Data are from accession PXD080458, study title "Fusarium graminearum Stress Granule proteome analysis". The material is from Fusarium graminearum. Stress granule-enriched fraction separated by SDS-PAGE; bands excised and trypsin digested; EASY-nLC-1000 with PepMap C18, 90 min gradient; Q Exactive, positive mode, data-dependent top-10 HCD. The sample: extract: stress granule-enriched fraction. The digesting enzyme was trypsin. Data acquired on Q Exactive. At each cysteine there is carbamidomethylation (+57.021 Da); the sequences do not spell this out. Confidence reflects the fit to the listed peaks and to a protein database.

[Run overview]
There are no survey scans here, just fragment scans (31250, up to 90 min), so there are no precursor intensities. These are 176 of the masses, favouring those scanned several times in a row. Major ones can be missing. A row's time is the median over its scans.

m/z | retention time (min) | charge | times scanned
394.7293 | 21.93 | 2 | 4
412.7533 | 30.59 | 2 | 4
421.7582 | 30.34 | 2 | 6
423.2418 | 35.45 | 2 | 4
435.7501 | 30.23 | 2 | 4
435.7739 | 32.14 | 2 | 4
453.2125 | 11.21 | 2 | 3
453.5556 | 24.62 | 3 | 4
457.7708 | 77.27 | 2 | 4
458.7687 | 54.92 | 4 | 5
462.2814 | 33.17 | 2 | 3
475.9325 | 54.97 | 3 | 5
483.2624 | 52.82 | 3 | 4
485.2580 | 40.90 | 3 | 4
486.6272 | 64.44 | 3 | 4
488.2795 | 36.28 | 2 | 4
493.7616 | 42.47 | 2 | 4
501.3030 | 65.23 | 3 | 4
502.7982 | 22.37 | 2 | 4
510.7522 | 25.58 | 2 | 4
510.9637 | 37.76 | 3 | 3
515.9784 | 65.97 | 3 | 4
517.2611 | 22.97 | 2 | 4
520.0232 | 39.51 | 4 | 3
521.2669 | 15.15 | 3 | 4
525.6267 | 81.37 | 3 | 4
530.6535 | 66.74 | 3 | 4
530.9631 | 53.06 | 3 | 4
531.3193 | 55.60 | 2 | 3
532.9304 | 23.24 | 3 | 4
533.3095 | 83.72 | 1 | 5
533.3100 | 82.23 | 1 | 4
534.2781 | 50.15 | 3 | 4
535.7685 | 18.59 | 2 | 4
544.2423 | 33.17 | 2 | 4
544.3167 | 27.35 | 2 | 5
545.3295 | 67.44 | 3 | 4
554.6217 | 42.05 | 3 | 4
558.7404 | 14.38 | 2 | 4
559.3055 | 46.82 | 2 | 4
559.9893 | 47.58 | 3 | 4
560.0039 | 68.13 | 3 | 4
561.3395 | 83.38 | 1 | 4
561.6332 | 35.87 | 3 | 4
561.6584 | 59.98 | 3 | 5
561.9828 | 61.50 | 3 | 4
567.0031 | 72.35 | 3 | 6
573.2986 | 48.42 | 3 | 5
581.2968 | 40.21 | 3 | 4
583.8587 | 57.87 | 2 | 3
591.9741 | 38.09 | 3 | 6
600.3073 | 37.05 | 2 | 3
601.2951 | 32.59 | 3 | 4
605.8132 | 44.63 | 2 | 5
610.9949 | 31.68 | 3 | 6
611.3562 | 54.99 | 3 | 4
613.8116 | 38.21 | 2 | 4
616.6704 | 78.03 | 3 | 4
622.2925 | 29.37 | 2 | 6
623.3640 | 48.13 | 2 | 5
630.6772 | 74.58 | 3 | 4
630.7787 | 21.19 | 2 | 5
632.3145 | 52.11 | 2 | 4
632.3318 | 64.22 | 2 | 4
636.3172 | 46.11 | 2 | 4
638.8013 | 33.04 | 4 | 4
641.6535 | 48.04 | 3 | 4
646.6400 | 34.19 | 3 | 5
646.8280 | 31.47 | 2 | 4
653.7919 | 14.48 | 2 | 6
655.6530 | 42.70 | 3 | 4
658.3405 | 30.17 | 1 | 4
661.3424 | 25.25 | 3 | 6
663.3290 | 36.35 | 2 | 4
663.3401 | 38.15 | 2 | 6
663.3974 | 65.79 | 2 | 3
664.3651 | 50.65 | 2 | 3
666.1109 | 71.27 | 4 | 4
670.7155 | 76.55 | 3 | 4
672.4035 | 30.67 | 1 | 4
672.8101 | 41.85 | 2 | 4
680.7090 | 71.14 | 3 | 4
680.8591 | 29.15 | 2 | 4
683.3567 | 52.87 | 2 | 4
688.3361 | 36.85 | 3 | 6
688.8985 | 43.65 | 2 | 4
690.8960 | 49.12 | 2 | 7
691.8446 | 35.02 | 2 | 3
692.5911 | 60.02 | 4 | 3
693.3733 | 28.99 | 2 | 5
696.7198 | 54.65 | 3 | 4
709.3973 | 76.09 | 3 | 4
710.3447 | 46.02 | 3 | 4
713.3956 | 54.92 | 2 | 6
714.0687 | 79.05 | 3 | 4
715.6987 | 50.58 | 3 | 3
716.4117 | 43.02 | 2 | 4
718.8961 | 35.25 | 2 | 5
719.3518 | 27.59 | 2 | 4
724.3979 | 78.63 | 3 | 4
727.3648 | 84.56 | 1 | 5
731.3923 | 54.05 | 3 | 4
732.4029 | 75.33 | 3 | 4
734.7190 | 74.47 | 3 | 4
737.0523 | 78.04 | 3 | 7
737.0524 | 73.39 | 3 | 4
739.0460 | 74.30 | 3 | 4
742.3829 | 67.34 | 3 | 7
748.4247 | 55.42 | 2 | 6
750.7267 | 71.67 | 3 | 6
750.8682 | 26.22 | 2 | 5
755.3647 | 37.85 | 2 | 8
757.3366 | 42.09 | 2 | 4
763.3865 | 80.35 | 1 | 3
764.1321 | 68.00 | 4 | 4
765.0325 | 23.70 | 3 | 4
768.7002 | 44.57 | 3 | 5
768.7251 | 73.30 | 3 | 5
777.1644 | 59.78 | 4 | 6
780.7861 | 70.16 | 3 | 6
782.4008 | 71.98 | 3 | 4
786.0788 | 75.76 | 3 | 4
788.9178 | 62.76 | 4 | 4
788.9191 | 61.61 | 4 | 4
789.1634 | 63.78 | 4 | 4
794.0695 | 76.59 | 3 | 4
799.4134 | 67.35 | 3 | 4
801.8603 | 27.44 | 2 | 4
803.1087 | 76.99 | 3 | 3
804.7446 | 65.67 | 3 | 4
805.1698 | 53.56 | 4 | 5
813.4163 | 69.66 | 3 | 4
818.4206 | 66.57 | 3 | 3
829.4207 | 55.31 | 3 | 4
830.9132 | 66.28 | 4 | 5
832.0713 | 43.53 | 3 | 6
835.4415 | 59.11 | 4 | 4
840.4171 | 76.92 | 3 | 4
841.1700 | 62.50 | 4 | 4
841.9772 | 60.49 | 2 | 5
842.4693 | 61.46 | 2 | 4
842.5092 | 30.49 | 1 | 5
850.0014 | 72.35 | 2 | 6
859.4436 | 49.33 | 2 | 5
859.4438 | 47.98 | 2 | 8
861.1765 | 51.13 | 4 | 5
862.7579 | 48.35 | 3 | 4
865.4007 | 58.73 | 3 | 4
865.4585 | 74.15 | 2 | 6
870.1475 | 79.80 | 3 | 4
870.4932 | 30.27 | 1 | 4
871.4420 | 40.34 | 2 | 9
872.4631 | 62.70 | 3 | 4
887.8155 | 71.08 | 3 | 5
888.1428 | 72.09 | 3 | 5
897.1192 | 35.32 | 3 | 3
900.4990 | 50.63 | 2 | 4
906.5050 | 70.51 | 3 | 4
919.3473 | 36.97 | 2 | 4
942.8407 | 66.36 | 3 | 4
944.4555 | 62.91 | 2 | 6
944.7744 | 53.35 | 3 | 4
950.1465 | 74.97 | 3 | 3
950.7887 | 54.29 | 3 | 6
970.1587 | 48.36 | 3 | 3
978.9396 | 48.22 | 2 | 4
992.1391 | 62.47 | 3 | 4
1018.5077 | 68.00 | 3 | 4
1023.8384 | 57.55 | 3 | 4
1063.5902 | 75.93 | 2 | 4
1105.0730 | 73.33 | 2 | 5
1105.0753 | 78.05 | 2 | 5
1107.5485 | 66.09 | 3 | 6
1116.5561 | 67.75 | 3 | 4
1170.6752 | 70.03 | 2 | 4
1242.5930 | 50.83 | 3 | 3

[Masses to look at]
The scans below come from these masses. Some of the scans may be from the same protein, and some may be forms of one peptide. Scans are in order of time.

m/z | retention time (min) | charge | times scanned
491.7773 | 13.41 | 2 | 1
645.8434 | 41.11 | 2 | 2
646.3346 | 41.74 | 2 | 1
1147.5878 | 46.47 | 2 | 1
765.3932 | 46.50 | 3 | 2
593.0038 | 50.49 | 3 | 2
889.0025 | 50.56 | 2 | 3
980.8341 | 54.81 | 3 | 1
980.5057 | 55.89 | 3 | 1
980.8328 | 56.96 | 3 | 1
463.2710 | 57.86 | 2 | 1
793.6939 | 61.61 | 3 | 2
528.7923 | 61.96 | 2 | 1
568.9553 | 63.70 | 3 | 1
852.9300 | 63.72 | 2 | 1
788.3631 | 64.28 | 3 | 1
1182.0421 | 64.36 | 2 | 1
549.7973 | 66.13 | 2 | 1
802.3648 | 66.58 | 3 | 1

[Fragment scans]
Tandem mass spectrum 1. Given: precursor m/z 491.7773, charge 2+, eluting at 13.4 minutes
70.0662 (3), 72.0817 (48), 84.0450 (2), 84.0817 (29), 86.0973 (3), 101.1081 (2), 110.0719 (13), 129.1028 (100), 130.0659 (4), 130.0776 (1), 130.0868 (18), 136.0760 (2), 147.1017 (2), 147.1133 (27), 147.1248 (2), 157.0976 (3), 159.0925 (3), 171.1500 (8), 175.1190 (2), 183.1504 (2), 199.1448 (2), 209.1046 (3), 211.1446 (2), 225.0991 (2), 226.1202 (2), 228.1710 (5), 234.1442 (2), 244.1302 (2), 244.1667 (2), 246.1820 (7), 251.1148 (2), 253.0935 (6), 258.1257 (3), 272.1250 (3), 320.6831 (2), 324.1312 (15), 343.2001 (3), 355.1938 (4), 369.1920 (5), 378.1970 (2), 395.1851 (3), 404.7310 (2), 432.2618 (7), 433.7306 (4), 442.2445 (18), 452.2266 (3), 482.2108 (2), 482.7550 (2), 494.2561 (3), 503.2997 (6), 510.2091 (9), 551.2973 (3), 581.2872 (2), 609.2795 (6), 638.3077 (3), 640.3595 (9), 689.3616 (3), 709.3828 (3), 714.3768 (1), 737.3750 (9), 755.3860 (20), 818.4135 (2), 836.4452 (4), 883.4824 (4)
Best hit: VKDHAWVK
Conf.: 0.99
What each peak is: 147.11 (y1), 246.18 (y2), 432.26 (y3), 503.30 (y4), 640.36 (y5), 320.68 (y5++), 755.39 (y6), 378.20 (y6++), 883.48 (y7), 442.24 (y7++), 228.17 (b2), 343.20 (b3), 551.30 (b5), 737.38 (b6), 369.19 (b6++), 836.45 (b7), 129.10 (y1-H2O), 130.09 (y1-NH3), 433.73 (y7-NH3++), 211.14 (b2-NH3), 709.38 (a6), 209.10 (internal-HA), 225.10 (internal-DH-CO), 244.13 (internal-KD), 253.09 (internal-DH), 258.13 (internal-AW), 324.13 (internal-DHA), 395.19 (internal-HAW), 452.23 (internal-KDHA), 494.26 (internal-HAWV), 510.21 (internal-DHAW), 72.08 (imm. V), 84.08 (imm. K-NH3), 101.11 (imm. K), 110.07 (imm. H), 159.09 (imm. W)

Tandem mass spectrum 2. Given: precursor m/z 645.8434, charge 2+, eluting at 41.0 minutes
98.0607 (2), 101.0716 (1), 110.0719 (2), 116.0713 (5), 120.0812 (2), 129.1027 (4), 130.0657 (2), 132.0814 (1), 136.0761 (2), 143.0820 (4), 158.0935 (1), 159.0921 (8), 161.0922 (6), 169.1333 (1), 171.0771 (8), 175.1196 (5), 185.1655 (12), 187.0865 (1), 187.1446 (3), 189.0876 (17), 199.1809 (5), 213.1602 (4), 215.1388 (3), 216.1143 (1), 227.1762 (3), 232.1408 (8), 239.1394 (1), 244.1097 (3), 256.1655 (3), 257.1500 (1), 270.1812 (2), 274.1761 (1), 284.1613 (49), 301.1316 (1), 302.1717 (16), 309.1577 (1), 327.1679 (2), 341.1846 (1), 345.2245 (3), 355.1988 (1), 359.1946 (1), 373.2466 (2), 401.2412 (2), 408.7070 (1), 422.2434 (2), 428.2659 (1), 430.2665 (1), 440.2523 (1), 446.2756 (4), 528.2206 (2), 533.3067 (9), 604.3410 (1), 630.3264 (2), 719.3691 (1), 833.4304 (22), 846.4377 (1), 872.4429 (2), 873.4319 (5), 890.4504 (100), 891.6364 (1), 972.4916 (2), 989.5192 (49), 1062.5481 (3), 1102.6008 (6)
Best hit: STIVGWNSTIGR
Conf.: 0.99
What each peak is: 175.12 (y1), 232.14 (y2), 345.22 (y3), 446.28 (y4), 533.31 (y5), 833.43 (y7), 890.45 (y8), 989.52 (y9), 1102.60 (y10), 189.09 (b2), 302.17 (b3), 401.24 (b4), 158.09 (y1-NH3), 428.27 (y4-H2O), 630.33 (y6-NH3), 408.71 (y7-NH3++), 872.44 (y8-H2O), 873.43 (y8-NH3), 972.49 (y9-NH3), 171.08 (b2-H2O), 284.16 (b3-H2O), 440.25 (b5-H2O), 161.09 (a2), 274.18 (a3), 373.25 (a4), 185.17 (internal-IV-CO), 187.14 (internal-TI-CO), 213.16 (internal-IV), 215.14 (internal-TI), 216.11 (internal-GW-CO), 244.11 (internal-GW), 270.18 (internal-IVG), 301.13 (internal-WN), 359.19 (internal-STIG), 159.09 (imm. W)

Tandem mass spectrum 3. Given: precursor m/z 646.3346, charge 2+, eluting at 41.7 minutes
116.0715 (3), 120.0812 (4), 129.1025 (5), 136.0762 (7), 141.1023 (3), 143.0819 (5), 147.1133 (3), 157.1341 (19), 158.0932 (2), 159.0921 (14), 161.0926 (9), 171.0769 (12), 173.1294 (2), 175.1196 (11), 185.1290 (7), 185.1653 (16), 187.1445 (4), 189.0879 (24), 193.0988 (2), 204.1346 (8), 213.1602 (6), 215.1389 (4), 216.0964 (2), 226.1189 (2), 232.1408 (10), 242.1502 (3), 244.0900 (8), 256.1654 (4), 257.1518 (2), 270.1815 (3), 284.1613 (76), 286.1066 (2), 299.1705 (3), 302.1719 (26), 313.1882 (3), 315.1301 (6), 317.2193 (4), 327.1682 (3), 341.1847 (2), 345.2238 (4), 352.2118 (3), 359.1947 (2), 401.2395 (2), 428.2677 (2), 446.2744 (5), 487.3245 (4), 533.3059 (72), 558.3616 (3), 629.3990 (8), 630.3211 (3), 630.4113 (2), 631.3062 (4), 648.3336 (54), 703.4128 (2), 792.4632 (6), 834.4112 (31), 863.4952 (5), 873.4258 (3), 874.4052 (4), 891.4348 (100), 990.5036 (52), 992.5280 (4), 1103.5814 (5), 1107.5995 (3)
Relative to scan 2, this peptide measures about 0.98 Da heavier. The peaks in common include scan 2's b2, b3, b4, y1, y2, y3, y4 and y5. Shifted by that mass: that scan's y7 to 834.41, y8 to 891.43, y9 to 990.50, y10 to 1103.58.
Best hit: STIVGWN(deam)STIGR
Conf.: 0.99
What each peak is: 175.12 (y1), 232.14 (y2), 345.22 (y3), 446.27 (y4), 533.31 (y5), 648.33 (y6), 834.41 (y7), 891.43 (y8), 990.50 (y9), 1103.58 (y10), 189.09 (b2), 302.17 (b3), 401.24 (b4), 158.09 (y1-NH3), 428.27 (y4-H2O), 630.32 (y6-H2O), 631.31 (y6-NH3), 873.43 (y8-H2O), 874.41 (y8-NH3), 171.08 (b2-H2O), 284.16 (b3-H2O), 161.09 (a2), 185.17 (internal-IV-CO), 187.14 (internal-TI-CO), 213.16 (internal-IV), 215.14 (internal-TI), 270.18 (internal-IVG), 359.19 (internal-STIG), 159.09 (imm. W)

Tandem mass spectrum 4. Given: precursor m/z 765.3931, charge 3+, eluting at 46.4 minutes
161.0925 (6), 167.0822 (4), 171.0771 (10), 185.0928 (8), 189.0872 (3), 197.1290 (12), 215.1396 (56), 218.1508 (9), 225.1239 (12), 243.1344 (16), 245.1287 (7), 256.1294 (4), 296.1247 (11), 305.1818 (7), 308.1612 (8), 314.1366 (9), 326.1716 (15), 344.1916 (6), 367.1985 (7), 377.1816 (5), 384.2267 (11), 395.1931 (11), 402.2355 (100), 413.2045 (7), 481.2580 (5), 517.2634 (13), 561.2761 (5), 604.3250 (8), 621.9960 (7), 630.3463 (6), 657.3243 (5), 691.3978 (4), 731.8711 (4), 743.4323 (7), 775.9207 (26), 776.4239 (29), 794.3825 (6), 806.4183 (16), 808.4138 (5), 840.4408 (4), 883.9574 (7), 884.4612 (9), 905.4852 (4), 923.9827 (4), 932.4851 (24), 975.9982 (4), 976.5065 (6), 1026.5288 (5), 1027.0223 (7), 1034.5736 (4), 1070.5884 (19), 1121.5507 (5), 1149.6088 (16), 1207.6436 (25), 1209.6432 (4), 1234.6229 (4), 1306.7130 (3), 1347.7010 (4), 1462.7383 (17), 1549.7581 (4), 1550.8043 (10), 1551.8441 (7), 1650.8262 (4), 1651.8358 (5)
Best hit: ELTSPSEPFVHGGNVLIDPSAK
Conf.: 0.99
What each peak is: 218.15 (y2), 305.18 (y3), 402.24 (y4), 517.26 (y5), 630.35 (y6), 743.43 (y7), 1070.59 (y11), 1207.64 (y12), 604.33 (y12++), 1306.71 (y13), 775.92 (y15++), 840.44 (y16++), 883.96 (y17++), 932.49 (y18++), 976.00 (y19++), 1026.53 (y20++), 243.13 (b2), 384.23 (y4-H2O), 225.12 (b2-H2O), 326.17 (b3-H2O), 413.20 (b4-H2O), 215.14 (a2), 161.09 (internal-TS-CO), 167.08 (internal-SP-H2O), 171.08 (internal-TS-H2O), 185.09 (internal-SP), 189.09 (internal-TS), 245.13 (internal-PF), 256.13 (internal-PSA), 296.12 (internal-PSE-H2O), 314.14 (internal-PSE), 481.26 (internal-PFVH), 657.32 (internal-PSEPFV), 776.42 (y15++ isotope), 884.46 (y17++ isotope), 976.51 (y19++ isotope), 1027.02 (y20++ isotope)

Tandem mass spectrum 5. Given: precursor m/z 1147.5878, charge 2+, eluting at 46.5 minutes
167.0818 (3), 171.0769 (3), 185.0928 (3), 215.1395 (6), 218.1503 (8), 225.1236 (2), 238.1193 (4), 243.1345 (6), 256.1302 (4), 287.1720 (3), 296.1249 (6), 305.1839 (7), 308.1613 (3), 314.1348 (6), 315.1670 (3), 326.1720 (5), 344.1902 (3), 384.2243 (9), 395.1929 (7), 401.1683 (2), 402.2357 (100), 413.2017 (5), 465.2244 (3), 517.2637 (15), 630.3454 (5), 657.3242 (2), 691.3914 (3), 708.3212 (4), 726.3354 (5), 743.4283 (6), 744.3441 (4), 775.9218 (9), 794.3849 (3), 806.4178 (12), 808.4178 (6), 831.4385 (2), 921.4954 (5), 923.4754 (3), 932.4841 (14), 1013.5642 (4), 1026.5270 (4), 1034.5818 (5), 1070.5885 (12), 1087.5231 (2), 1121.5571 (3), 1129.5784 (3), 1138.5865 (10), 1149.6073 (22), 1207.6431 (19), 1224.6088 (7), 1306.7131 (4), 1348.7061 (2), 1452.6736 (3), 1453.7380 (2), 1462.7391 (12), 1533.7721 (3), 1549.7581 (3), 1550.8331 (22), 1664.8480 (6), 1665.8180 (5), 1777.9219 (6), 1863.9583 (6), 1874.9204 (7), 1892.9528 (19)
The same neutral mass as scan 4, in a different charge state and at about the same time. Shared peaks include scan 4's y6, y7, y11, y12, y13, y15++, y18++ and y20++.
Best hit: ELTSPSEPFVHGGNVLIDPSAK
Conf.: 0.99
What each peak is: 218.15 (y2), 305.18 (y3), 402.24 (y4), 517.26 (y5), 630.35 (y6), 743.43 (y7), 1013.56 (y10), 1070.59 (y11), 1207.64 (y12), 1306.71 (y13), 1550.83 (y15), 775.92 (y15++), 1863.96 (y18), 932.48 (y18++), 1026.53 (y20++), 243.13 (b2), 744.34 (b7), 1087.52 (b10), 1452.67 (b14), 1664.85 (b16), 1777.92 (b17), 1892.95 (b18), 287.17 (y3-H2O), 384.22 (y4-H2O), 831.44 (y16-H2O++), 923.48 (y18-H2O++), 225.12 (b2-H2O), 326.17 (b3-H2O), 413.20 (b4-H2O), 726.34 (b7-H2O), 1874.92 (b18-H2O), 215.14 (a2), 1138.59 (precursor-H2O++), 167.08 (internal-SP-H2O), 185.09 (internal-SP), 238.12 (internal-PSA-H2O), 256.13 (internal-PSA), 296.12 (internal-PSE-H2O), 314.13 (internal-PSE), 401.17 (internal-SPSE), 657.32 (internal-PSEPFV)

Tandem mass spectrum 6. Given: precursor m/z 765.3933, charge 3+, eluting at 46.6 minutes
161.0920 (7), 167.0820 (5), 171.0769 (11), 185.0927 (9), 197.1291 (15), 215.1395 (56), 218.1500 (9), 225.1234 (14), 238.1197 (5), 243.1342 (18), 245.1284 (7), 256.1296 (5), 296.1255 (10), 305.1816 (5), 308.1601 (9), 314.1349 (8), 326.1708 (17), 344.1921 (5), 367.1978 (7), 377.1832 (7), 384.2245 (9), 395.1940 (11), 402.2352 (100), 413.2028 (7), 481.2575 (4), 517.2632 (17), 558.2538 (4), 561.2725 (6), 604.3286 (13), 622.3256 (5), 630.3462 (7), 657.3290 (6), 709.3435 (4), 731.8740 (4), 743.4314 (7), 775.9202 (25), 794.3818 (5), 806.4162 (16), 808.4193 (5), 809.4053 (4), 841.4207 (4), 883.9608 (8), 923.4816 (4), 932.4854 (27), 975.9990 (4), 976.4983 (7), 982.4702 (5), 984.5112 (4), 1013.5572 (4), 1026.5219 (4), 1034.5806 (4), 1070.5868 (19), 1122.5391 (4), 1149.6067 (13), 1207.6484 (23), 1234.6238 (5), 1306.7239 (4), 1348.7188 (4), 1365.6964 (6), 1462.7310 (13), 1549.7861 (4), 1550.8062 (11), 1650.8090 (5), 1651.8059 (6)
The same precursor as scan 4 and at about the same time. Shared peaks include that scan's y12, y12++, y13, y15++, y17++, y18++, y19++ and y20++.
Best hit: ELTSPSEPFVHGGNVLIDPSAK
Conf.: 0.99
What each peak is: 218.15 (y2), 305.18 (y3), 402.24 (y4), 517.26 (y5), 630.35 (y6), 743.43 (y7), 1013.56 (y10), 1070.59 (y11), 1207.65 (y12), 604.33 (y12++), 1306.72 (y13), 775.92 (y15++), 883.96 (y17++), 932.49 (y18++), 976.00 (y19++), 1026.52 (y20++), 243.13 (b2), 384.22 (y4-H2O), 923.48 (y18-H2O++), 225.12 (b2-H2O), 326.17 (b3-H2O), 413.20 (b4-H2O), 215.14 (a2), 167.08 (internal-SP-H2O), 185.09 (internal-SP), 238.12 (internal-PSA-H2O), 245.13 (internal-PF), 256.13 (internal-PSA), 296.13 (internal-PSE-H2O), 314.13 (internal-PSE), 481.26 (internal-PFVH), 558.25 (internal-PSEPF), 657.33 (internal-PSEPFV), 976.50 (y19++ isotope)

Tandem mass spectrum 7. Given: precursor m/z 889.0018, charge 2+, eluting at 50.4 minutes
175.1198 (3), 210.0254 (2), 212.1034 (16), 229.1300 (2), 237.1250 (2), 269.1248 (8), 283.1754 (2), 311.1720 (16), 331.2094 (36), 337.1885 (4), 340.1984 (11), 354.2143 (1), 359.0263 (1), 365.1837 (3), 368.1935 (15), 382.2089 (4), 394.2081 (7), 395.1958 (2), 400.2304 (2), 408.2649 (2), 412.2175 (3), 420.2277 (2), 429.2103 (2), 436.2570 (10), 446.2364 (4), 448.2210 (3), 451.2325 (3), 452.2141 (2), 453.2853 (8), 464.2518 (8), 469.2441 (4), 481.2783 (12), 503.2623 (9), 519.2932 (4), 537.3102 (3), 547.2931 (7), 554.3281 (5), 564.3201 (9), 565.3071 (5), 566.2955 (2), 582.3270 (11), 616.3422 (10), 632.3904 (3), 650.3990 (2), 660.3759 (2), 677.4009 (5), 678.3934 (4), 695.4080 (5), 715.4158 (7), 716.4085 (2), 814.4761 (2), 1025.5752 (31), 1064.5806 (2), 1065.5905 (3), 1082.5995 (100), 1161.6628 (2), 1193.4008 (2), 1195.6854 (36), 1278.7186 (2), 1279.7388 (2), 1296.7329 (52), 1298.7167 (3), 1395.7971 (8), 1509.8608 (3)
Best hit: IGPNVTIGPNVVIGDGVR
Conf.: 0.99
What each peak is: 175.12 (y1), 331.21 (y3), 446.24 (y4), 503.26 (y5), 616.34 (y6), 715.42 (y7), 814.48 (y8), 1025.58 (y10), 1082.60 (y11), 1195.69 (y12), 1296.73 (y13), 1395.80 (y14), 1509.86 (y15), 382.21 (b4), 481.28 (b5), 582.33 (b6), 695.41 (b7), 1161.66 (b12), 429.21 (y4-NH3), 1064.58 (y11-H2O), 1278.72 (y13-H2O), 365.18 (b4-NH3), 464.25 (b5-NH3), 564.32 (b6-H2O), 565.31 (b6-NH3), 677.40 (b7-H2O), 354.21 (a4), 453.29 (a5), 554.33 (a6), 212.10 (internal-PN), 269.12 (internal-GPN), 311.17 (internal-PNV), 368.19 (internal-GPNV), 412.22 (internal-PNVT), 1065.59 (y11-H2O isotope)

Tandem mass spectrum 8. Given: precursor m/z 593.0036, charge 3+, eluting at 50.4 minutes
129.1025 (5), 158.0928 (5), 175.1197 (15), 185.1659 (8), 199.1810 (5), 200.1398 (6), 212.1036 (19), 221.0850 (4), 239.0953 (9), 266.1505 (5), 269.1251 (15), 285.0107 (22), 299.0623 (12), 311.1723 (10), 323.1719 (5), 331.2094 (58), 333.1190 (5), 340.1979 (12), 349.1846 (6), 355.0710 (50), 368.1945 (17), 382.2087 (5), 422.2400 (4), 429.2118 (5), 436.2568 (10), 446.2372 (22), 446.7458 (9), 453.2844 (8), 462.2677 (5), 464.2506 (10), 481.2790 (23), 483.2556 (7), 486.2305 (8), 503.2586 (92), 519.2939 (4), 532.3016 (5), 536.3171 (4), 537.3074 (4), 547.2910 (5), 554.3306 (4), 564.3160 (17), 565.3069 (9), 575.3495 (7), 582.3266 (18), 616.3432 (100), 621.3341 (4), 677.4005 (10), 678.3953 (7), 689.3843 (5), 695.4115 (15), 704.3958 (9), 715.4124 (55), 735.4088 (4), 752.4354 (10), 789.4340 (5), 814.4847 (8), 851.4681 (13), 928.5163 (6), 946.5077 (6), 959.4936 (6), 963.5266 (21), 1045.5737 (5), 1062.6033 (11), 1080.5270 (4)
Same neutral mass as scan 7, in a different charge state and at about the same time. Recurring here: scan 7's b7, y1, y3, y4, y5, y6, y7 and y8.
Best hit: IGPNVTIGPNVVIGDGVR
Conf.: 0.99
What each peak is: 175.12 (y1), 331.21 (y3), 446.24 (y4), 503.26 (y5), 616.34 (y6), 715.41 (y7), 814.48 (y8), 928.52 (y9), 382.21 (b4), 481.28 (b5), 582.33 (b6), 695.41 (b7), 752.44 (b8), 963.53 (b10), 1062.60 (b11), 158.09 (y1-NH3), 429.21 (y4-NH3), 486.23 (y5-NH3), 464.25 (b5-NH3), 564.32 (b6-H2O), 677.40 (b7-H2O), 735.41 (b8-NH3), 946.51 (b10-NH3), 1045.57 (b11-NH3), 453.28 (a5), 554.33 (a6), 212.10 (internal-PN), 269.13 (internal-GPN), 311.17 (internal-PNV), 368.19 (internal-GPNV)

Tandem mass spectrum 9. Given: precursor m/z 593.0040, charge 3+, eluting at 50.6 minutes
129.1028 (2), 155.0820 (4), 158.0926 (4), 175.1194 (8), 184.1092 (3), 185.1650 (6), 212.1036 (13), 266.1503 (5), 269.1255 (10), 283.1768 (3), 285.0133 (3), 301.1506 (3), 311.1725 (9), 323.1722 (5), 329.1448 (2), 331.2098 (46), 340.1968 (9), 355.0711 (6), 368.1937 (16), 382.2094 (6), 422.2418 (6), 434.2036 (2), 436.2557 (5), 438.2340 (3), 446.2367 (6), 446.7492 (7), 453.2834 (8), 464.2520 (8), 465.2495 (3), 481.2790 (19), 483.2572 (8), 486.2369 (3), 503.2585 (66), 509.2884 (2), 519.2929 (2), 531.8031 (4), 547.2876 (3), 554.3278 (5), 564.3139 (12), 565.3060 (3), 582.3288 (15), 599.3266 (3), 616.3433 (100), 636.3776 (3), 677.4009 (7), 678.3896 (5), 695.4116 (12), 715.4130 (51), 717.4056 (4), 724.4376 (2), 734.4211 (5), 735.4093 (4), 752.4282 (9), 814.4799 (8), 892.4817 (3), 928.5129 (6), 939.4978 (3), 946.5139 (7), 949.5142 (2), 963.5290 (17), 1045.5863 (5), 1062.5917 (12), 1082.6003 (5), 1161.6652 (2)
The same neutral mass as scan 7, at another charge and at about the same time. Recurring here: that scan's y1, y3, y4, y5, y6, y7, y8 and y11.
Best hit: IGPNVTIGPNVVIGDGVR
Conf.: 0.99
What each peak is: 175.12 (y1), 331.21 (y3), 446.24 (y4), 503.26 (y5), 616.34 (y6), 715.41 (y7), 814.48 (y8), 1082.60 (y11), 382.21 (b4), 481.28 (b5), 582.33 (b6), 695.41 (b7), 752.43 (b8), 963.53 (b10), 1062.59 (b11), 1161.67 (b12), 158.09 (y1-NH3), 486.24 (y5-NH3), 464.25 (b5-NH3), 564.31 (b6-H2O), 677.40 (b7-H2O), 678.39 (b7-NH3), 734.42 (b8-H2O), 735.41 (b8-NH3), 453.28 (a5), 554.33 (a6), 724.44 (a8), 155.08 (internal-GP), 184.11 (internal-PN-CO), 212.10 (internal-PN), 269.13 (internal-GPN), 311.17 (internal-PNV), 329.14 (internal-GDGV), 368.19 (internal-GPNV)

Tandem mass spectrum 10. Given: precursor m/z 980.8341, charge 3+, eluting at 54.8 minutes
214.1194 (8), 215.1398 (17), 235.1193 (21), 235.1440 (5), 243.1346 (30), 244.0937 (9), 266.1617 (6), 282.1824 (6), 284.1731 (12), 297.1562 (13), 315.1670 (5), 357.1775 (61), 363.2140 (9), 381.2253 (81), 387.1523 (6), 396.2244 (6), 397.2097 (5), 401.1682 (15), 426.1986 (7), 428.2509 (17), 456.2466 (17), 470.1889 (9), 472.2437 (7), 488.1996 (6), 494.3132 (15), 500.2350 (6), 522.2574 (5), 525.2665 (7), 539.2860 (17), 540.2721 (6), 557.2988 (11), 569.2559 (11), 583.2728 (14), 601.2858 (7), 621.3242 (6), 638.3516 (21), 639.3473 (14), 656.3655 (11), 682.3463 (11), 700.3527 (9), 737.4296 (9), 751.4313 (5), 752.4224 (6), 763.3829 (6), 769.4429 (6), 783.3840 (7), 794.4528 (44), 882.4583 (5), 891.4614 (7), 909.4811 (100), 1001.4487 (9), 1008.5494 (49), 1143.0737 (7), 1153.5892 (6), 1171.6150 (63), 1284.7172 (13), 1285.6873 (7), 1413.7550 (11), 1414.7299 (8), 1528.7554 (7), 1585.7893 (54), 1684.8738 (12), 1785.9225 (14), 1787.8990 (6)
Best hit: LENVTVLGDDVTVGDEIYVN(deam)GGSVLPHK
Conf.: 0.99
What each peak is: 284.17 (y2), 381.23 (y3), 494.31 (y4), 737.43 (y7), 794.45 (y8), 909.48 (y9), 1008.55 (y10), 1171.62 (y11), 1413.76 (y13), 1528.76 (y14), 1585.79 (y15), 1684.87 (y16), 1785.92 (y17), 1143.07 (y22++), 243.13 (b2), 357.18 (b3), 456.25 (b4), 557.30 (b5), 656.37 (b6), 769.44 (b7), 266.16 (y2-H2O), 363.21 (y3-H2O), 891.46 (y9-H2O), 1153.59 (y11-H2O), 539.29 (b5-H2O), 540.27 (b5-NH3), 638.35 (b6-H2O), 751.43 (b7-H2O), 752.42 (b7-NH3), 215.14 (a2), 428.25 (a4), 214.12 (internal-NV), 235.12 (internal-PH), 244.09 (internal-EN), 297.16 (internal-NVT-H2O), 315.17 (internal-NVT), 387.15 (internal-GDDV), 401.17 (internal-LGDD)

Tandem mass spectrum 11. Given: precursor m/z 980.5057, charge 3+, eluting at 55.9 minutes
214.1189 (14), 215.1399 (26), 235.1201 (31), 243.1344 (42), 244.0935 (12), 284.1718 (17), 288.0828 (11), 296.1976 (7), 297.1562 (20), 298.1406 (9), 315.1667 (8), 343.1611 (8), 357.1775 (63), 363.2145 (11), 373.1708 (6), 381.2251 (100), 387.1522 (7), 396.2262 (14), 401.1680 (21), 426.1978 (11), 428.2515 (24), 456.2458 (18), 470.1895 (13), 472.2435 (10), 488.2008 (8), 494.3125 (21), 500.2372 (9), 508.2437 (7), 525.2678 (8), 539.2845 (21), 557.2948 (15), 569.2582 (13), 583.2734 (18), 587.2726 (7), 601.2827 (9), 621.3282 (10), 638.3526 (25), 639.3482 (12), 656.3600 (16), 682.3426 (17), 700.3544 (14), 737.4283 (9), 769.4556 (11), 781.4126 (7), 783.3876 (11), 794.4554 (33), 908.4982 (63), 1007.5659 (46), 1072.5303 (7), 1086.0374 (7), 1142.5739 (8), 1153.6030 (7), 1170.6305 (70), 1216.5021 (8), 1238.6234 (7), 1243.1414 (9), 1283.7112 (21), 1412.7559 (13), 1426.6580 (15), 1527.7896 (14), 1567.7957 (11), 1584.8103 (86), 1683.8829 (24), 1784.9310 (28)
Against scan 10, this peptide measures about 0.99 Da lighter. The peaks in common include scan 10's b5, b6, b7, y2, y3, y4, y7 and y8. Moved by the same mass: scan 10's y9 to 908.50, y10 to 1007.57, y11 to 1170.63, y13 to 1412.76, y14 to 1527.79.
Best hit: LENVTVLGDDVTVGDEIYVNGGSVLPHK
Conf.: 0.99
What each peak is: 284.17 (y2), 381.23 (y3), 494.31 (y4), 737.43 (y7), 794.46 (y8), 908.50 (y9), 1007.57 (y10), 1170.63 (y11), 1283.71 (y12), 1412.76 (y13), 1527.79 (y14), 1584.81 (y15), 1683.88 (y16), 1784.93 (y17), 1086.04 (y21++), 1142.57 (y22++), 243.13 (b2), 357.18 (b3), 456.25 (b4), 557.29 (b5), 656.36 (b6), 769.46 (b7), 363.21 (y3-H2O), 1153.60 (y11-NH3), 1567.80 (y15-NH3), 539.28 (b5-H2O), 638.35 (b6-H2O), 1238.62 (b12-H2O), 215.14 (a2), 428.25 (a4), 214.12 (internal-NV), 235.12 (internal-PH), 244.09 (internal-EN), 288.08 (internal-GDD), 297.16 (internal-NVT-H2O), 315.17 (internal-NVT), 343.16 (internal-ENV), 373.17 (internal-TVGD), 387.15 (internal-GDDV), 401.17 (internal-LGDD)

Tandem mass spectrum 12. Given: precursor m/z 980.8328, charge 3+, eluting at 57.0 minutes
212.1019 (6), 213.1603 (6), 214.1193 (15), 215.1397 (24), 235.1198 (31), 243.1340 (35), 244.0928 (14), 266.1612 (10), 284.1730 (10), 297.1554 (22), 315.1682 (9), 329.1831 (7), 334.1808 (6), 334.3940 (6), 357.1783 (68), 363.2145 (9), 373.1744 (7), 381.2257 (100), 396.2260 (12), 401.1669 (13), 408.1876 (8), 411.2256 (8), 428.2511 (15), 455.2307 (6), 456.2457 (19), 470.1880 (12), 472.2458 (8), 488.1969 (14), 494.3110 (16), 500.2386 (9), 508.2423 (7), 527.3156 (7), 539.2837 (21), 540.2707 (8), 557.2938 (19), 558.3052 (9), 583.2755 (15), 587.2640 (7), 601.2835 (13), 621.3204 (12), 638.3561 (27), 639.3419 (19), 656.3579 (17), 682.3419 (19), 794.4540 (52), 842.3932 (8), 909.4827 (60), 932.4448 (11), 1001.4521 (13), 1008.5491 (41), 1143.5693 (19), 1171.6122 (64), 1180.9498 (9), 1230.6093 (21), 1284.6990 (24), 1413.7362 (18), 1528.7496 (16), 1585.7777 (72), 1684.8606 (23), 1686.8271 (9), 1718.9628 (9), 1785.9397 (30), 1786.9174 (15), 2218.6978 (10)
Same precursor as scan 10, but 2 min later. The peaks in common include that scan's y8, y9, y10, y11, y13, y14, y15 and y16.
Best hit: LENVTVLGDDVTVGDEIYVN(deam)GGSVLPHK
Conf.: 0.99
What each peak is: 284.17 (y2), 381.23 (y3), 494.31 (y4), 794.45 (y8), 909.48 (y9), 1008.55 (y10), 1171.61 (y11), 1284.70 (y12), 1413.74 (y13), 1528.75 (y14), 1585.78 (y15), 1684.86 (y16), 243.13 (b2), 357.18 (b3), 456.25 (b4), 557.29 (b5), 656.36 (b6), 266.16 (y2-H2O), 363.21 (y3-H2O), 539.28 (b5-H2O), 540.27 (b5-NH3), 638.36 (b6-H2O), 639.34 (b6-NH3), 215.14 (a2), 329.18 (a3), 428.25 (a4), 213.16 (internal-VL), 214.12 (internal-NV), 235.12 (internal-PH), 244.09 (internal-EN), 297.16 (internal-NVT-H2O), 315.17 (internal-NVT), 373.17 (internal-TVGD), 401.17 (internal-LGDD)

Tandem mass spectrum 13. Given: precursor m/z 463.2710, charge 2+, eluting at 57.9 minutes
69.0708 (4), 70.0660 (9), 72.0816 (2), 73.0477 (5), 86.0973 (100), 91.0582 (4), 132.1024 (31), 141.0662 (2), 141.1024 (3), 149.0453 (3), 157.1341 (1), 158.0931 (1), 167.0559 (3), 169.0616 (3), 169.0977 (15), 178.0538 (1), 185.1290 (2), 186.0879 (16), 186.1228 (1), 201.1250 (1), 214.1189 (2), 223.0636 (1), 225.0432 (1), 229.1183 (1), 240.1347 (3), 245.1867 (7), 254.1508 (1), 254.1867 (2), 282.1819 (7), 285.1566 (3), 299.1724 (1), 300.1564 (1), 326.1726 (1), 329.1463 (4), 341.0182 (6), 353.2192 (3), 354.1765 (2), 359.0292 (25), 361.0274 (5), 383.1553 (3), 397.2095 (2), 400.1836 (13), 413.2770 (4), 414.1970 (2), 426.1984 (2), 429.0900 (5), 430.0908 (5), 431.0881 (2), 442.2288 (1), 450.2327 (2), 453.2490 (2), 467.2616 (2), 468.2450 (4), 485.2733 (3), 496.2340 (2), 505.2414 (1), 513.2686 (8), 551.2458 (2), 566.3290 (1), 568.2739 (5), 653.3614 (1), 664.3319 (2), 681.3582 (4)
Best hit: ANVDIPAII
Conf.: 0.99
What each peak is: 132.10 (y1), 245.19 (y2), 413.28 (y4), 186.09 (b2), 285.16 (b3), 400.18 (b4), 513.27 (b5), 681.36 (b7), 169.06 (b2-NH3), 383.16 (b4-NH3), 664.33 (b7-NH3), 158.09 (a2), 485.27 (a5), 653.36 (a7), 141.10 (internal-PA-CO), 157.13 (internal-AI-CO), 169.10 (internal-PA), 185.13 (internal-AI), 186.12 (internal-NV-CO), 201.13 (internal-DI-CO), 214.12 (internal-NV), 229.12 (internal-DI), 282.18 (internal-IPA), 326.17 (internal-DIP), 329.15 (internal-NVD), 397.21 (internal-DIPA), 442.23 (internal-NVDI), 70.07 (imm. P), 72.08 (imm. V), 86.10 (imm. L/I)

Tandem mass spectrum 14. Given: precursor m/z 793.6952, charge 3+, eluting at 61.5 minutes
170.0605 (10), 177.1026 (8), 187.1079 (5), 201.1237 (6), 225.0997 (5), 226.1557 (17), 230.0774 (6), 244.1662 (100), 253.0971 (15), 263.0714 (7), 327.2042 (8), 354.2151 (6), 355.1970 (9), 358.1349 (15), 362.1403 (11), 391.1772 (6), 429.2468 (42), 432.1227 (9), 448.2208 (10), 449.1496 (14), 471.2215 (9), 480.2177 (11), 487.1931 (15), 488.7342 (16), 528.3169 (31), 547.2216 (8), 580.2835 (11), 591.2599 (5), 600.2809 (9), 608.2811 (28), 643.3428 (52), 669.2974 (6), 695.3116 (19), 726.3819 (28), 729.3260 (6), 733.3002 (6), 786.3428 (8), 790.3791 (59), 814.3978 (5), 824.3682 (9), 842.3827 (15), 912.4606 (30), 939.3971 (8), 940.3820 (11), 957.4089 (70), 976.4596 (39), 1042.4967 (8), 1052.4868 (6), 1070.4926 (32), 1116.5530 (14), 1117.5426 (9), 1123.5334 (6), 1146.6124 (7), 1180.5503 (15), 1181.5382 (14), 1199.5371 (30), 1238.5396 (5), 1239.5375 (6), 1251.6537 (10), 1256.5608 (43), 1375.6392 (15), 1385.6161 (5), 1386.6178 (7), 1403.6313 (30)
Best hit: DNQLHSFDLEGFWM(ox)DVGQPK
Conf.: 0.99
What each peak is: 244.17 (y2), 429.25 (y4), 528.32 (y5), 643.34 (y6), 790.38 (y7), 976.46 (y8), 488.73 (y8++), 1123.53 (y9), 1180.55 (y10), 230.08 (b2), 358.13 (b3), 471.22 (b4), 608.28 (b5), 695.31 (b6), 842.38 (b7), 957.41 (b8), 1070.49 (b9), 1199.54 (b10), 1256.56 (b11), 1403.63 (b12), 226.16 (y2-H2O), 354.22 (y3-H2O), 355.20 (y3-NH3), 726.38 (y7-CH4SO), 912.46 (y8-CH4SO), 480.22 (y8-NH3++), 1116.55 (y10-CH4SO), 591.26 (b5-NH3), 824.37 (b7-H2O), 939.40 (b8-H2O), 940.38 (b8-NH3), 1052.49 (b9-H2O), 1238.54 (b11-H2O), 1239.54 (b11-NH3), 1385.62 (b12-H2O), 580.28 (a5), 1042.50 (a9), 1375.64 (a12), 225.10 (internal-HS), 263.07 (internal-M(ox)D), 362.14 (internal-M(ox)DV), 391.18 (internal-GFW), 449.15 (internal-WM(ox)D), 487.19 (internal-HSFD), 1386.62 (b12-H2O isotope)

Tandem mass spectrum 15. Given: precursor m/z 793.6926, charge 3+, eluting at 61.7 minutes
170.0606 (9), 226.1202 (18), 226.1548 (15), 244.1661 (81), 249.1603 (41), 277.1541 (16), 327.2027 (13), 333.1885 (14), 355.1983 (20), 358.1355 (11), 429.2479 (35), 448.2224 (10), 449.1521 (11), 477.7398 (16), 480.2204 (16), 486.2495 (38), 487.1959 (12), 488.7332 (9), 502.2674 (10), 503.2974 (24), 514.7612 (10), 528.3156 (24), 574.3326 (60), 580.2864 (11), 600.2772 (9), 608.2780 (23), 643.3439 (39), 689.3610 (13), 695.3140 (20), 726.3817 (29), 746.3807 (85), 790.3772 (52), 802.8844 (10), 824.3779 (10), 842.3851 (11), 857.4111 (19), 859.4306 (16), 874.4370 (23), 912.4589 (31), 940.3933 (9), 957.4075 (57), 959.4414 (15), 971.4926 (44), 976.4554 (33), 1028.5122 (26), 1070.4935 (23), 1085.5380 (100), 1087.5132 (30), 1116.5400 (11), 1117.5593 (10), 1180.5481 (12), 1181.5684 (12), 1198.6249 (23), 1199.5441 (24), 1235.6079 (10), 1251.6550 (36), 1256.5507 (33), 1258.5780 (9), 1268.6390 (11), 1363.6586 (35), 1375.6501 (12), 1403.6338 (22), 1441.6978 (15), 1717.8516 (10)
The same precursor as scan 14 and at about the same time. Recurring here: that scan's y2, y4, y5, y6, y7, y8, y8++ and y10.
Best hit: DNQLHSFDLEGFWM(ox)DVGQPK
Conf.: 0.99
What each peak is: 244.17 (y2), 429.25 (y4), 528.32 (y5), 643.34 (y6), 790.38 (y7), 976.46 (y8), 488.73 (y8++), 1180.55 (y10), 358.14 (b3), 608.28 (b5), 695.31 (b6), 842.39 (b7), 957.41 (b8), 1070.49 (b9), 1199.54 (b10), 600.28 (b10++), 1256.55 (b11), 1403.63 (b12), 226.15 (y2-H2O), 355.20 (y3-NH3), 726.38 (y7-CH4SO), 912.46 (y8-CH4SO), 959.44 (y8-NH3), 480.22 (y8-NH3++), 824.38 (b7-H2O), 940.39 (b8-NH3), 580.29 (a5), 449.15 (internal-WM(ox)D), 487.20 (internal-HSFD)
Further peaks fit a co-eluting peptide: YLSDETIYHIQPSGLFIIGGPQGDAGLTGR/4 at m/z 794.66, with 277.15 (b2), 333.19 (y3), 503.30 (y5), 574.33 (y6), 689.36 (y7), 746.38 (y8), 874.44 (y9), 971.49 (y10), 1028.51 (y11), 1085.54 (y12), 1198.62 (y13), 1363.66 (b11), 1717.85 (b15)

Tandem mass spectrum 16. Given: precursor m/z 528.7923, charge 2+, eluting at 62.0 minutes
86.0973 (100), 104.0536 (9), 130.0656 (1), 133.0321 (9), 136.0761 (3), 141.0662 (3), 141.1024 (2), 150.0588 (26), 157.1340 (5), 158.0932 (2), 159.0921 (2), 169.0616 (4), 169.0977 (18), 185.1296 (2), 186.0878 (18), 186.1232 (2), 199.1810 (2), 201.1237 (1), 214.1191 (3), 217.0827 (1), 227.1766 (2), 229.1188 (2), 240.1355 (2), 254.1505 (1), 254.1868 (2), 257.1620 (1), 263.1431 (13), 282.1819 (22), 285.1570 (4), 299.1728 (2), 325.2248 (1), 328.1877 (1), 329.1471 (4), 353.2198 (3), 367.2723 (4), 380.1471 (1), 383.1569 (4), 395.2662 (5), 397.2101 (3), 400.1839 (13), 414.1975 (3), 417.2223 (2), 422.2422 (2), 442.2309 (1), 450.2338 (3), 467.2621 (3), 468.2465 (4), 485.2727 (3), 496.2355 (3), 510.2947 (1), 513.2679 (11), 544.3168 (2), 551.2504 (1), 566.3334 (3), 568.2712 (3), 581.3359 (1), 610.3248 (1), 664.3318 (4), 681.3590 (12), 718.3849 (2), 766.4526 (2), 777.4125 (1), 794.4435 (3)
Compared with scan 13, this peptide measures about 131.04 Da heavier. Shared peaks include scan 13's b2, b3, b4, b5 and b7. Moved by the same mass: that scan's y1 to 263.14 (y2 here), y4 to 544.32 (y5 here).
Best hit: ANVDIPAIIM
Conf.: 0.99
What each peak is: 150.06 (y1), 263.14 (y2), 544.32 (y5), 186.09 (b2), 285.16 (b3), 400.18 (b4), 513.27 (b5), 610.32 (b6), 681.36 (b7), 794.44 (b8), 169.06 (b2-NH3), 383.16 (b4-NH3), 664.33 (b7-NH3), 777.41 (b8-NH3), 158.09 (a2), 257.16 (a3), 485.27 (a5), 766.45 (a8), 141.10 (internal-PA-CO), 157.13 (internal-AI-CO), 169.10 (internal-PA), 185.13 (internal-AI), 186.12 (internal-NV-CO), 199.18 (internal-II-CO), 201.12 (internal-DI-CO), 214.12 (internal-NV), 227.18 (internal-II), 229.12 (internal-DI), 282.18 (internal-IPA), 328.19 (internal-VDI), 329.15 (internal-NVD), 395.27 (internal-IPAI), 397.21 (internal-DIPA), 442.23 (internal-NVDI), 86.10 (imm. L/I), 104.05 (imm. M)

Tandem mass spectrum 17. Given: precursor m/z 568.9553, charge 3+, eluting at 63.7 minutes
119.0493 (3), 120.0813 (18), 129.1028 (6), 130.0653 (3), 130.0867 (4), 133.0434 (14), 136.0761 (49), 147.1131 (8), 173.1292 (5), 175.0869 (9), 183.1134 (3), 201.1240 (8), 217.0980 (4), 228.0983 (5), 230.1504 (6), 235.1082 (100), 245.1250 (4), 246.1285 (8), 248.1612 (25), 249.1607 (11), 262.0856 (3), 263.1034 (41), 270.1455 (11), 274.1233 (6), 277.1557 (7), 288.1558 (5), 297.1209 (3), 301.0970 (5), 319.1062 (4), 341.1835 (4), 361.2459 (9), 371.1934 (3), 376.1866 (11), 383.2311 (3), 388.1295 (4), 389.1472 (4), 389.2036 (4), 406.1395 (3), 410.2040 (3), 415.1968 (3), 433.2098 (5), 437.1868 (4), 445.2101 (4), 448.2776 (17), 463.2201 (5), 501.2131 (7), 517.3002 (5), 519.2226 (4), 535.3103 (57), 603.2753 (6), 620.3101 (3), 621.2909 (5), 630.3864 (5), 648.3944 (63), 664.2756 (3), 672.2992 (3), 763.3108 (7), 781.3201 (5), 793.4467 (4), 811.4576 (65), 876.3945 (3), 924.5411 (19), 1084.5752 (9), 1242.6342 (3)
Best hit: DFLSGTCLYLSSLTK
Conf.: 0.99
What each peak is: 147.11 (y1), 248.16 (y2), 361.25 (y3), 448.28 (y4), 535.31 (y5), 648.39 (y6), 811.46 (y7), 924.54 (y8), 1084.58 (y9), 1242.63 (y11), 263.10 (b2), 376.19 (b3), 463.22 (b4), 621.29 (b6), 781.32 (b7), 129.10 (y1-H2O), 130.09 (y1-NH3), 230.15 (y2-H2O), 517.30 (y5-H2O), 630.39 (y6-H2O), 793.45 (y7-H2O), 445.21 (b4-H2O), 603.28 (b6-H2O), 763.31 (b7-H2O), 876.39 (b8-H2O), 235.11 (a2), 173.13 (internal-LS-CO), 183.11 (internal-LS-H2O), 201.12 (internal-LS), 246.13 (internal-CL-CO), 249.16 (internal-LY-CO), 262.09 (internal-TC), 270.15 (internal-LSS-H2O), 274.12 (internal-CL), 277.16 (internal-LY), 288.16 (internal-LSS), 301.10 (internal-GTC-H2O), 319.11 (internal-GTC), 389.20 (internal-SSLT), 406.14 (internal-SGTC), 437.19 (internal-CLY), 120.08 (imm. F), 133.04 (imm. C(cam)), 136.08 (imm. Y)

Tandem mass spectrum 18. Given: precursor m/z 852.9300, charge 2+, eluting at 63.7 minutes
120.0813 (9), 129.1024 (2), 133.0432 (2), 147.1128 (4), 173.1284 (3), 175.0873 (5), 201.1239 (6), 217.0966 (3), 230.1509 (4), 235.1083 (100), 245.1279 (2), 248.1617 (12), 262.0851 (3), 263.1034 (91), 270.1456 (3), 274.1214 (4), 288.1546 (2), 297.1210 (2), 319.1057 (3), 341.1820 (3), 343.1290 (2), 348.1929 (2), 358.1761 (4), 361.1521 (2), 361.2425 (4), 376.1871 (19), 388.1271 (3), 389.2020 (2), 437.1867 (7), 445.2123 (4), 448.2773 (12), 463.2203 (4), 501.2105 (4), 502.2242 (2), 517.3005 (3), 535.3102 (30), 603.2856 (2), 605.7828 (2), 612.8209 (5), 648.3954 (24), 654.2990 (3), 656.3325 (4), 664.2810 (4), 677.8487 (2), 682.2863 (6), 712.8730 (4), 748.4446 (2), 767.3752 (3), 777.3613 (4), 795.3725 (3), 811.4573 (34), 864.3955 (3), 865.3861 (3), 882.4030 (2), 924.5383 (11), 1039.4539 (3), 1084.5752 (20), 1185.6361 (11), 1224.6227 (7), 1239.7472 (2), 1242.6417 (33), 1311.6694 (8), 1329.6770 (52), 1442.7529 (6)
The same neutral mass as scan 17, in a different charge state and at about the same time. Shared peaks include that scan's y3, y4, y5, y6, y7, y8, y9 and y11.
Best hit: DFLSGTCLYLSSLTK
Conf.: 0.99
What each peak is: 147.11 (y1), 248.16 (y2), 361.24 (y3), 448.28 (y4), 535.31 (y5), 648.40 (y6), 811.46 (y7), 924.54 (y8), 1084.58 (y9), 1242.64 (y11), 1329.68 (y12), 1442.75 (y13), 263.10 (b2), 376.19 (b3), 463.22 (b4), 129.10 (y1-H2O), 230.15 (y2-H2O), 517.30 (y5-H2O), 1224.62 (y11-H2O), 612.82 (y11-H2O++), 1311.67 (y12-H2O), 656.33 (y12-H2O++), 712.87 (y13-H2O++), 358.18 (b3-H2O), 445.21 (b4-H2O), 502.22 (b5-H2O), 603.29 (b6-H2O), 1039.45 (b9-H2O), 235.11 (a2), 348.19 (a3), 173.13 (internal-LS-CO), 201.12 (internal-LS), 262.09 (internal-TC), 270.15 (internal-LSS-H2O), 274.12 (internal-CL), 288.15 (internal-LSS), 319.11 (internal-GTC), 389.20 (internal-SSLT), 437.19 (internal-CLY), 120.08 (imm. F), 133.04 (imm. C(cam))

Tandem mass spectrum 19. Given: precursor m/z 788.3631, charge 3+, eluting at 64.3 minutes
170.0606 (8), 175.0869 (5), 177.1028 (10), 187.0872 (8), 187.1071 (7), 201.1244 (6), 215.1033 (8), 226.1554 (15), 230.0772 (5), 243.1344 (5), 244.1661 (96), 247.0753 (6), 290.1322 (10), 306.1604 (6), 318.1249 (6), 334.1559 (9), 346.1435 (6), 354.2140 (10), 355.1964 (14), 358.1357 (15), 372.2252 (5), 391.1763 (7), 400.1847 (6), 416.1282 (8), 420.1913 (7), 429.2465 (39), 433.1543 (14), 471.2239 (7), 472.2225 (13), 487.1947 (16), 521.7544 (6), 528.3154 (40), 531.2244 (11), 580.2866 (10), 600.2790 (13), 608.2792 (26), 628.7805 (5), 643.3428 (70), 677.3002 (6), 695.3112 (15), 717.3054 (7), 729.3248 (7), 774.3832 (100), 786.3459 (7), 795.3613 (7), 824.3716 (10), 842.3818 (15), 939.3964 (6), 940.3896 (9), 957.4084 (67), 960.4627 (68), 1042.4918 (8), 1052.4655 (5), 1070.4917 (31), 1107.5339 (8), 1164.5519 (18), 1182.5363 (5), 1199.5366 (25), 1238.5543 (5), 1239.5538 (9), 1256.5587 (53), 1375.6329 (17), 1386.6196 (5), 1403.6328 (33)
Against scan 15, the neutral mass is about 15.99 Da lighter. Recurring here: that scan's b9, b10, b11, b12, y2, y4, y5 and y6. Moved by the same mass: scan 15's y7 to 774.38, y8 to 960.46, y10 to 1164.55.
Best hit: DNQLHSFDLEGFWMDVGQPK
Conf.: 0.99
What each peak is: 244.17 (y2), 372.23 (y3), 429.25 (y4), 528.32 (y5), 643.34 (y6), 774.38 (y7), 960.46 (y8), 1107.53 (y9), 1164.55 (y10), 230.08 (b2), 358.14 (b3), 471.22 (b4), 608.28 (b5), 695.31 (b6), 842.38 (b7), 957.41 (b8), 1070.49 (b9), 1199.54 (b10), 1256.56 (b11), 628.78 (b11++), 1403.63 (b12), 795.36 (b13++), 226.16 (y2-H2O), 354.21 (y3-H2O), 355.20 (y3-NH3), 472.22 (y8-NH3++), 677.30 (b6-H2O), 824.37 (b7-H2O), 939.40 (b8-H2O), 940.39 (b8-NH3), 1238.55 (b11-H2O), 786.35 (b13-H2O++), 580.29 (a5), 1042.49 (a9), 1375.63 (a12), 187.11 (internal-DV-CO), 215.10 (internal-DV), 243.13 (internal-LE), 247.08 (internal-MD), 306.16 (internal-FW-CO), 334.16 (internal-FW), 346.14 (internal-MDV), 391.18 (internal-GFW), 400.18 (internal-DVGQ), 433.15 (internal-WMD), 487.19 (internal-HSFD)

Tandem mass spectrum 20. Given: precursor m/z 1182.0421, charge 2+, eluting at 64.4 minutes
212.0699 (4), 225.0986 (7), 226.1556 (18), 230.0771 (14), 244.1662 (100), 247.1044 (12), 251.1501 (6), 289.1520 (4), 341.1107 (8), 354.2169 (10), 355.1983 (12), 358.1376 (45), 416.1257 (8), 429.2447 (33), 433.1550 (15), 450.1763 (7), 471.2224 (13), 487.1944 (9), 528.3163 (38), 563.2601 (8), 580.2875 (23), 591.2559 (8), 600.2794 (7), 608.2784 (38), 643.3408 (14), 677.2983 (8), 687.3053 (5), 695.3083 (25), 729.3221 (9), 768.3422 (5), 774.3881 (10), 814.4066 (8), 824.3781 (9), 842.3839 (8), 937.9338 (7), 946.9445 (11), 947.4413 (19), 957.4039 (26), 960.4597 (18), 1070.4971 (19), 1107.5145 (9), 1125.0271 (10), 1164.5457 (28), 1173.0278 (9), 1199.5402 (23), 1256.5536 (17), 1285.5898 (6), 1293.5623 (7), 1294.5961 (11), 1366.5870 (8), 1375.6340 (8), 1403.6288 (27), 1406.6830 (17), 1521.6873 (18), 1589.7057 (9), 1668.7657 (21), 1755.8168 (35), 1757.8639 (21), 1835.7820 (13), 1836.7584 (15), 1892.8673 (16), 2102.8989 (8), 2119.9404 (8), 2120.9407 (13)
Same neutral mass as scan 19, in a different charge state and at about the same time. The peaks in common include that scan's y2, y4, y5, y6, y7, y8, y9 and y10.
Best hit: DNQLHSFDLEGFWMDVGQPK
Conf.: 0.99
What each peak is: 244.17 (y2), 429.24 (y4), 528.32 (y5), 643.34 (y6), 774.39 (y7), 960.46 (y8), 1107.51 (y9), 1164.55 (y10), 1406.68 (y12), 1521.69 (y13), 1668.77 (y14), 1755.82 (y15), 1892.87 (y16), 946.94 (y16++), 230.08 (b2), 358.14 (b3), 471.22 (b4), 608.28 (b5), 695.31 (b6), 842.38 (b7), 957.40 (b8), 1070.50 (b9), 1199.54 (b10), 600.28 (b10++), 1256.55 (b11), 1403.63 (b12), 1589.71 (b13), 1835.78 (b15), 2119.94 (b18), 226.16 (y2-H2O), 354.22 (y3-H2O), 355.20 (y3-NH3), 937.93 (y16-H2O++), 212.07 (b2-H2O), 341.11 (b3-NH3), 591.26 (b5-NH3), 677.30 (b6-H2O), 824.38 (b7-H2O), 2102.90 (b18-NH3), 580.29 (a5), 1375.63 (a12), 1173.03 (precursor-H2O++), 225.10 (internal-HS), 251.15 (internal-LH), 433.16 (internal-WMD), 487.19 (internal-HSFD), 947.44 (y16++ isotope), 2120.94 (b18 isotope)

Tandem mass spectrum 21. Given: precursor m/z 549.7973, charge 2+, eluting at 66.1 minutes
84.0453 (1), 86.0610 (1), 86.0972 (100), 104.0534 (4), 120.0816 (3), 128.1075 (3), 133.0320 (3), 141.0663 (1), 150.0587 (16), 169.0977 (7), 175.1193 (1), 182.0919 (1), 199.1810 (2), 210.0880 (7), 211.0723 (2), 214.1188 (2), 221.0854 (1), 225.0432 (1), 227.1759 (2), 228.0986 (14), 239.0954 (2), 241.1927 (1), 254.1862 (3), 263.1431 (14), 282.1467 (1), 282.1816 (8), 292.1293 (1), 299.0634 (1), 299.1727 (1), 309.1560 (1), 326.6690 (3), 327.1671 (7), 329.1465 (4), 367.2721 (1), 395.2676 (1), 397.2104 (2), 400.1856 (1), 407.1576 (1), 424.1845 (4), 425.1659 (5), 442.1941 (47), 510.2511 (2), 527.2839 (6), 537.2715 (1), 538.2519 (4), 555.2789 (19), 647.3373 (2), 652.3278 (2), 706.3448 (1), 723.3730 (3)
Against scan 16, the neutral mass is about 42.01 Da heavier. Recurring here: scan 16's y1 and y2. Shifted by that mass: scan 16's b2 to 228.10, b3 to 327.17, b4 to 442.19, b5 to 555.28, b6 to 652.33.
Best hit: (ac)-ANVDIPAIIM
Conf.: 0.80
What each peak is: 150.06 (y1), 263.14 (y2), 228.10 (b2), 327.17 (b3), 442.19 (b4), 555.28 (b5), 652.33 (b6), 723.37 (b7), 210.09 (b2-H2O), 211.07 (b2-NH3), 309.16 (b3-H2O), 424.18 (b4-H2O), 425.17 (b4-NH3), 537.27 (b5-H2O), 538.25 (b5-NH3), 706.34 (b7-NH3), 86.06 (a1), 299.17 (a3), 527.28 (a5), 169.10 (internal-PA), 199.18 (internal-II-CO), 214.12 (internal-NV), 227.18 (internal-II), 282.18 (internal-IPA), 329.15 (internal-NVD), 395.27 (internal-IPAI), 397.21 (internal-DIPA), 86.10 (imm. L/I), 104.05 (imm. M)

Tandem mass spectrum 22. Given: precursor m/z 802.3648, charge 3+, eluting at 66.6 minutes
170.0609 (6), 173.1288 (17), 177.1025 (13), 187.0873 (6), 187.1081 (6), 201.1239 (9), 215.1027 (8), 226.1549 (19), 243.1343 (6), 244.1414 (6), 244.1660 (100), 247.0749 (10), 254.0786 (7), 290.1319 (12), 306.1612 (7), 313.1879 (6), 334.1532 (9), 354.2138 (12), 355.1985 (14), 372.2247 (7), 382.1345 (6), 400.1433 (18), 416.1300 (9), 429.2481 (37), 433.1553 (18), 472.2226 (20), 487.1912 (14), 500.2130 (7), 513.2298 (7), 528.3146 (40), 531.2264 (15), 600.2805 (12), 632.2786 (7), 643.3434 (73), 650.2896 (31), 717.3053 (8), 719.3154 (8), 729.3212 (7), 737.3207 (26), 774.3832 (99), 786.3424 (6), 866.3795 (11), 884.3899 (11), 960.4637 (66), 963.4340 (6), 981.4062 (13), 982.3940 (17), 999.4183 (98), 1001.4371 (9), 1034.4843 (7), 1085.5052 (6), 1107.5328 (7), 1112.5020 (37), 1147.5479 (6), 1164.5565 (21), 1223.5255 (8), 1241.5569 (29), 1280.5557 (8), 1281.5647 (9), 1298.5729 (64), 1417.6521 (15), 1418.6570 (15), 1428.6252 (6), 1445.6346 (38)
Relative to scan 20, this peptide measures about 42.00 Da heavier. The peaks in common include that scan's y2, y4, y5, y6, y7, y8, y9 and y10. Moved by the same mass: that scan's b3 to 400.14, b4 to 513.23, b5 to 650.29, b6 to 737.32, b7 to 884.39.
Best hit: (ac)-DNQLHSFDLEGFWMDVGQPK
Conf.: 0.65
What each peak is: 244.17 (y2), 372.22 (y3), 429.25 (y4), 528.31 (y5), 643.34 (y6), 774.38 (y7), 960.46 (y8), 1107.53 (y9), 1164.56 (y10), 400.14 (b3), 513.23 (b4), 650.29 (b5), 737.32 (b6), 884.39 (b7), 999.42 (b8), 500.21 (b8++), 1112.50 (b9), 1241.56 (b10), 1298.57 (b11), 1445.63 (b12), 226.15 (y2-H2O), 354.21 (y3-H2O), 355.20 (y3-NH3), 472.22 (y8-NH3++), 254.08 (b2-H2O), 382.13 (b3-H2O), 632.28 (b5-H2O), 719.32 (b6-H2O), 866.38 (b7-H2O), 981.41 (b8-H2O), 982.39 (b8-NH3), 1223.53 (b10-H2O), 1280.56 (b11-H2O), 187.11 (internal-DV-CO), 215.10 (internal-DV), 243.13 (internal-LE), 247.07 (internal-MD), 306.16 (internal-FW-CO), 334.15 (internal-FW), 433.16 (internal-WMD), 487.19 (internal-HSFD), 1281.56 (b11-H2O isotope)

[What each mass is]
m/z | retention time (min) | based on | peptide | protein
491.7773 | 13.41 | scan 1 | VKDHAWVK | MPG1
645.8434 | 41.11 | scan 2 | STIVGWNSTIGR | MPG1
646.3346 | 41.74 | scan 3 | STIVGWN(deam)STIGR | MPG1
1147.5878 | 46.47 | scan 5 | ELTSPSEPFVHGGNVLIDPSAK | MPG1
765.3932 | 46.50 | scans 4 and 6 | ELTSPSEPFVHGGNVLIDPSAK | MPG1
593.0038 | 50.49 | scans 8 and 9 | IGPNVTIGPNVVIGDGVR | MPG1
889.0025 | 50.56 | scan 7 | IGPNVTIGPNVVIGDGVR | MPG1
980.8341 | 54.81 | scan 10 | LENVTVLGDDVTVGDEIYVN(deam)GGSVLPHK | MPG1
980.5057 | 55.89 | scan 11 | LENVTVLGDDVTVGDEIYVNGGSVLPHK | MPG1
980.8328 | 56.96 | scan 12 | LENVTVLGDDVTVGDEIYVN(deam)GGSVLPHK | MPG1
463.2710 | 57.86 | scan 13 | ANVDIPAII | MPG1
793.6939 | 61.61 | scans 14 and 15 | DNQLHSFDLEGFWM(ox)DVGQPK | MPG1
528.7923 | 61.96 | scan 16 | ANVDIPAIIM | MPG1
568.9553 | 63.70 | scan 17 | DFLSGTCLYLSSLTK | MPG1
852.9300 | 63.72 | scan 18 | DFLSGTCLYLSSLTK | MPG1
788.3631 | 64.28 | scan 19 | DNQLHSFDLEGFWMDVGQPK | MPG1
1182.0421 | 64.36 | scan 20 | DNQLHSFDLEGFWMDVGQPK | MPG1
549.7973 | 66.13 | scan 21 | (ac)-ANVDIPAIIM (uncertain) | MPG1, if the peptide is right
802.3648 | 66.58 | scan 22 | (ac)-DNQLHSFDLEGFWMDVGQPK (uncertain) | MPG1, if the peptide is right

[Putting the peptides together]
- Scans 1, 2, 3, 4, 5, 6, 7, 8, 9, 10, 11, 12, 13, 14, 15, 16, 17, 18, 19 and 20: 9 peptides of Mannose-1-phosphate guanyltransferase (MPG1, Q4I1Y5, Gibberella zeae). These scans cover residues 205-239, 244-265, 272-289, 301-320, 324-351 and 355-364 of its 364 residues. Scans 21 and 22 may belong here too.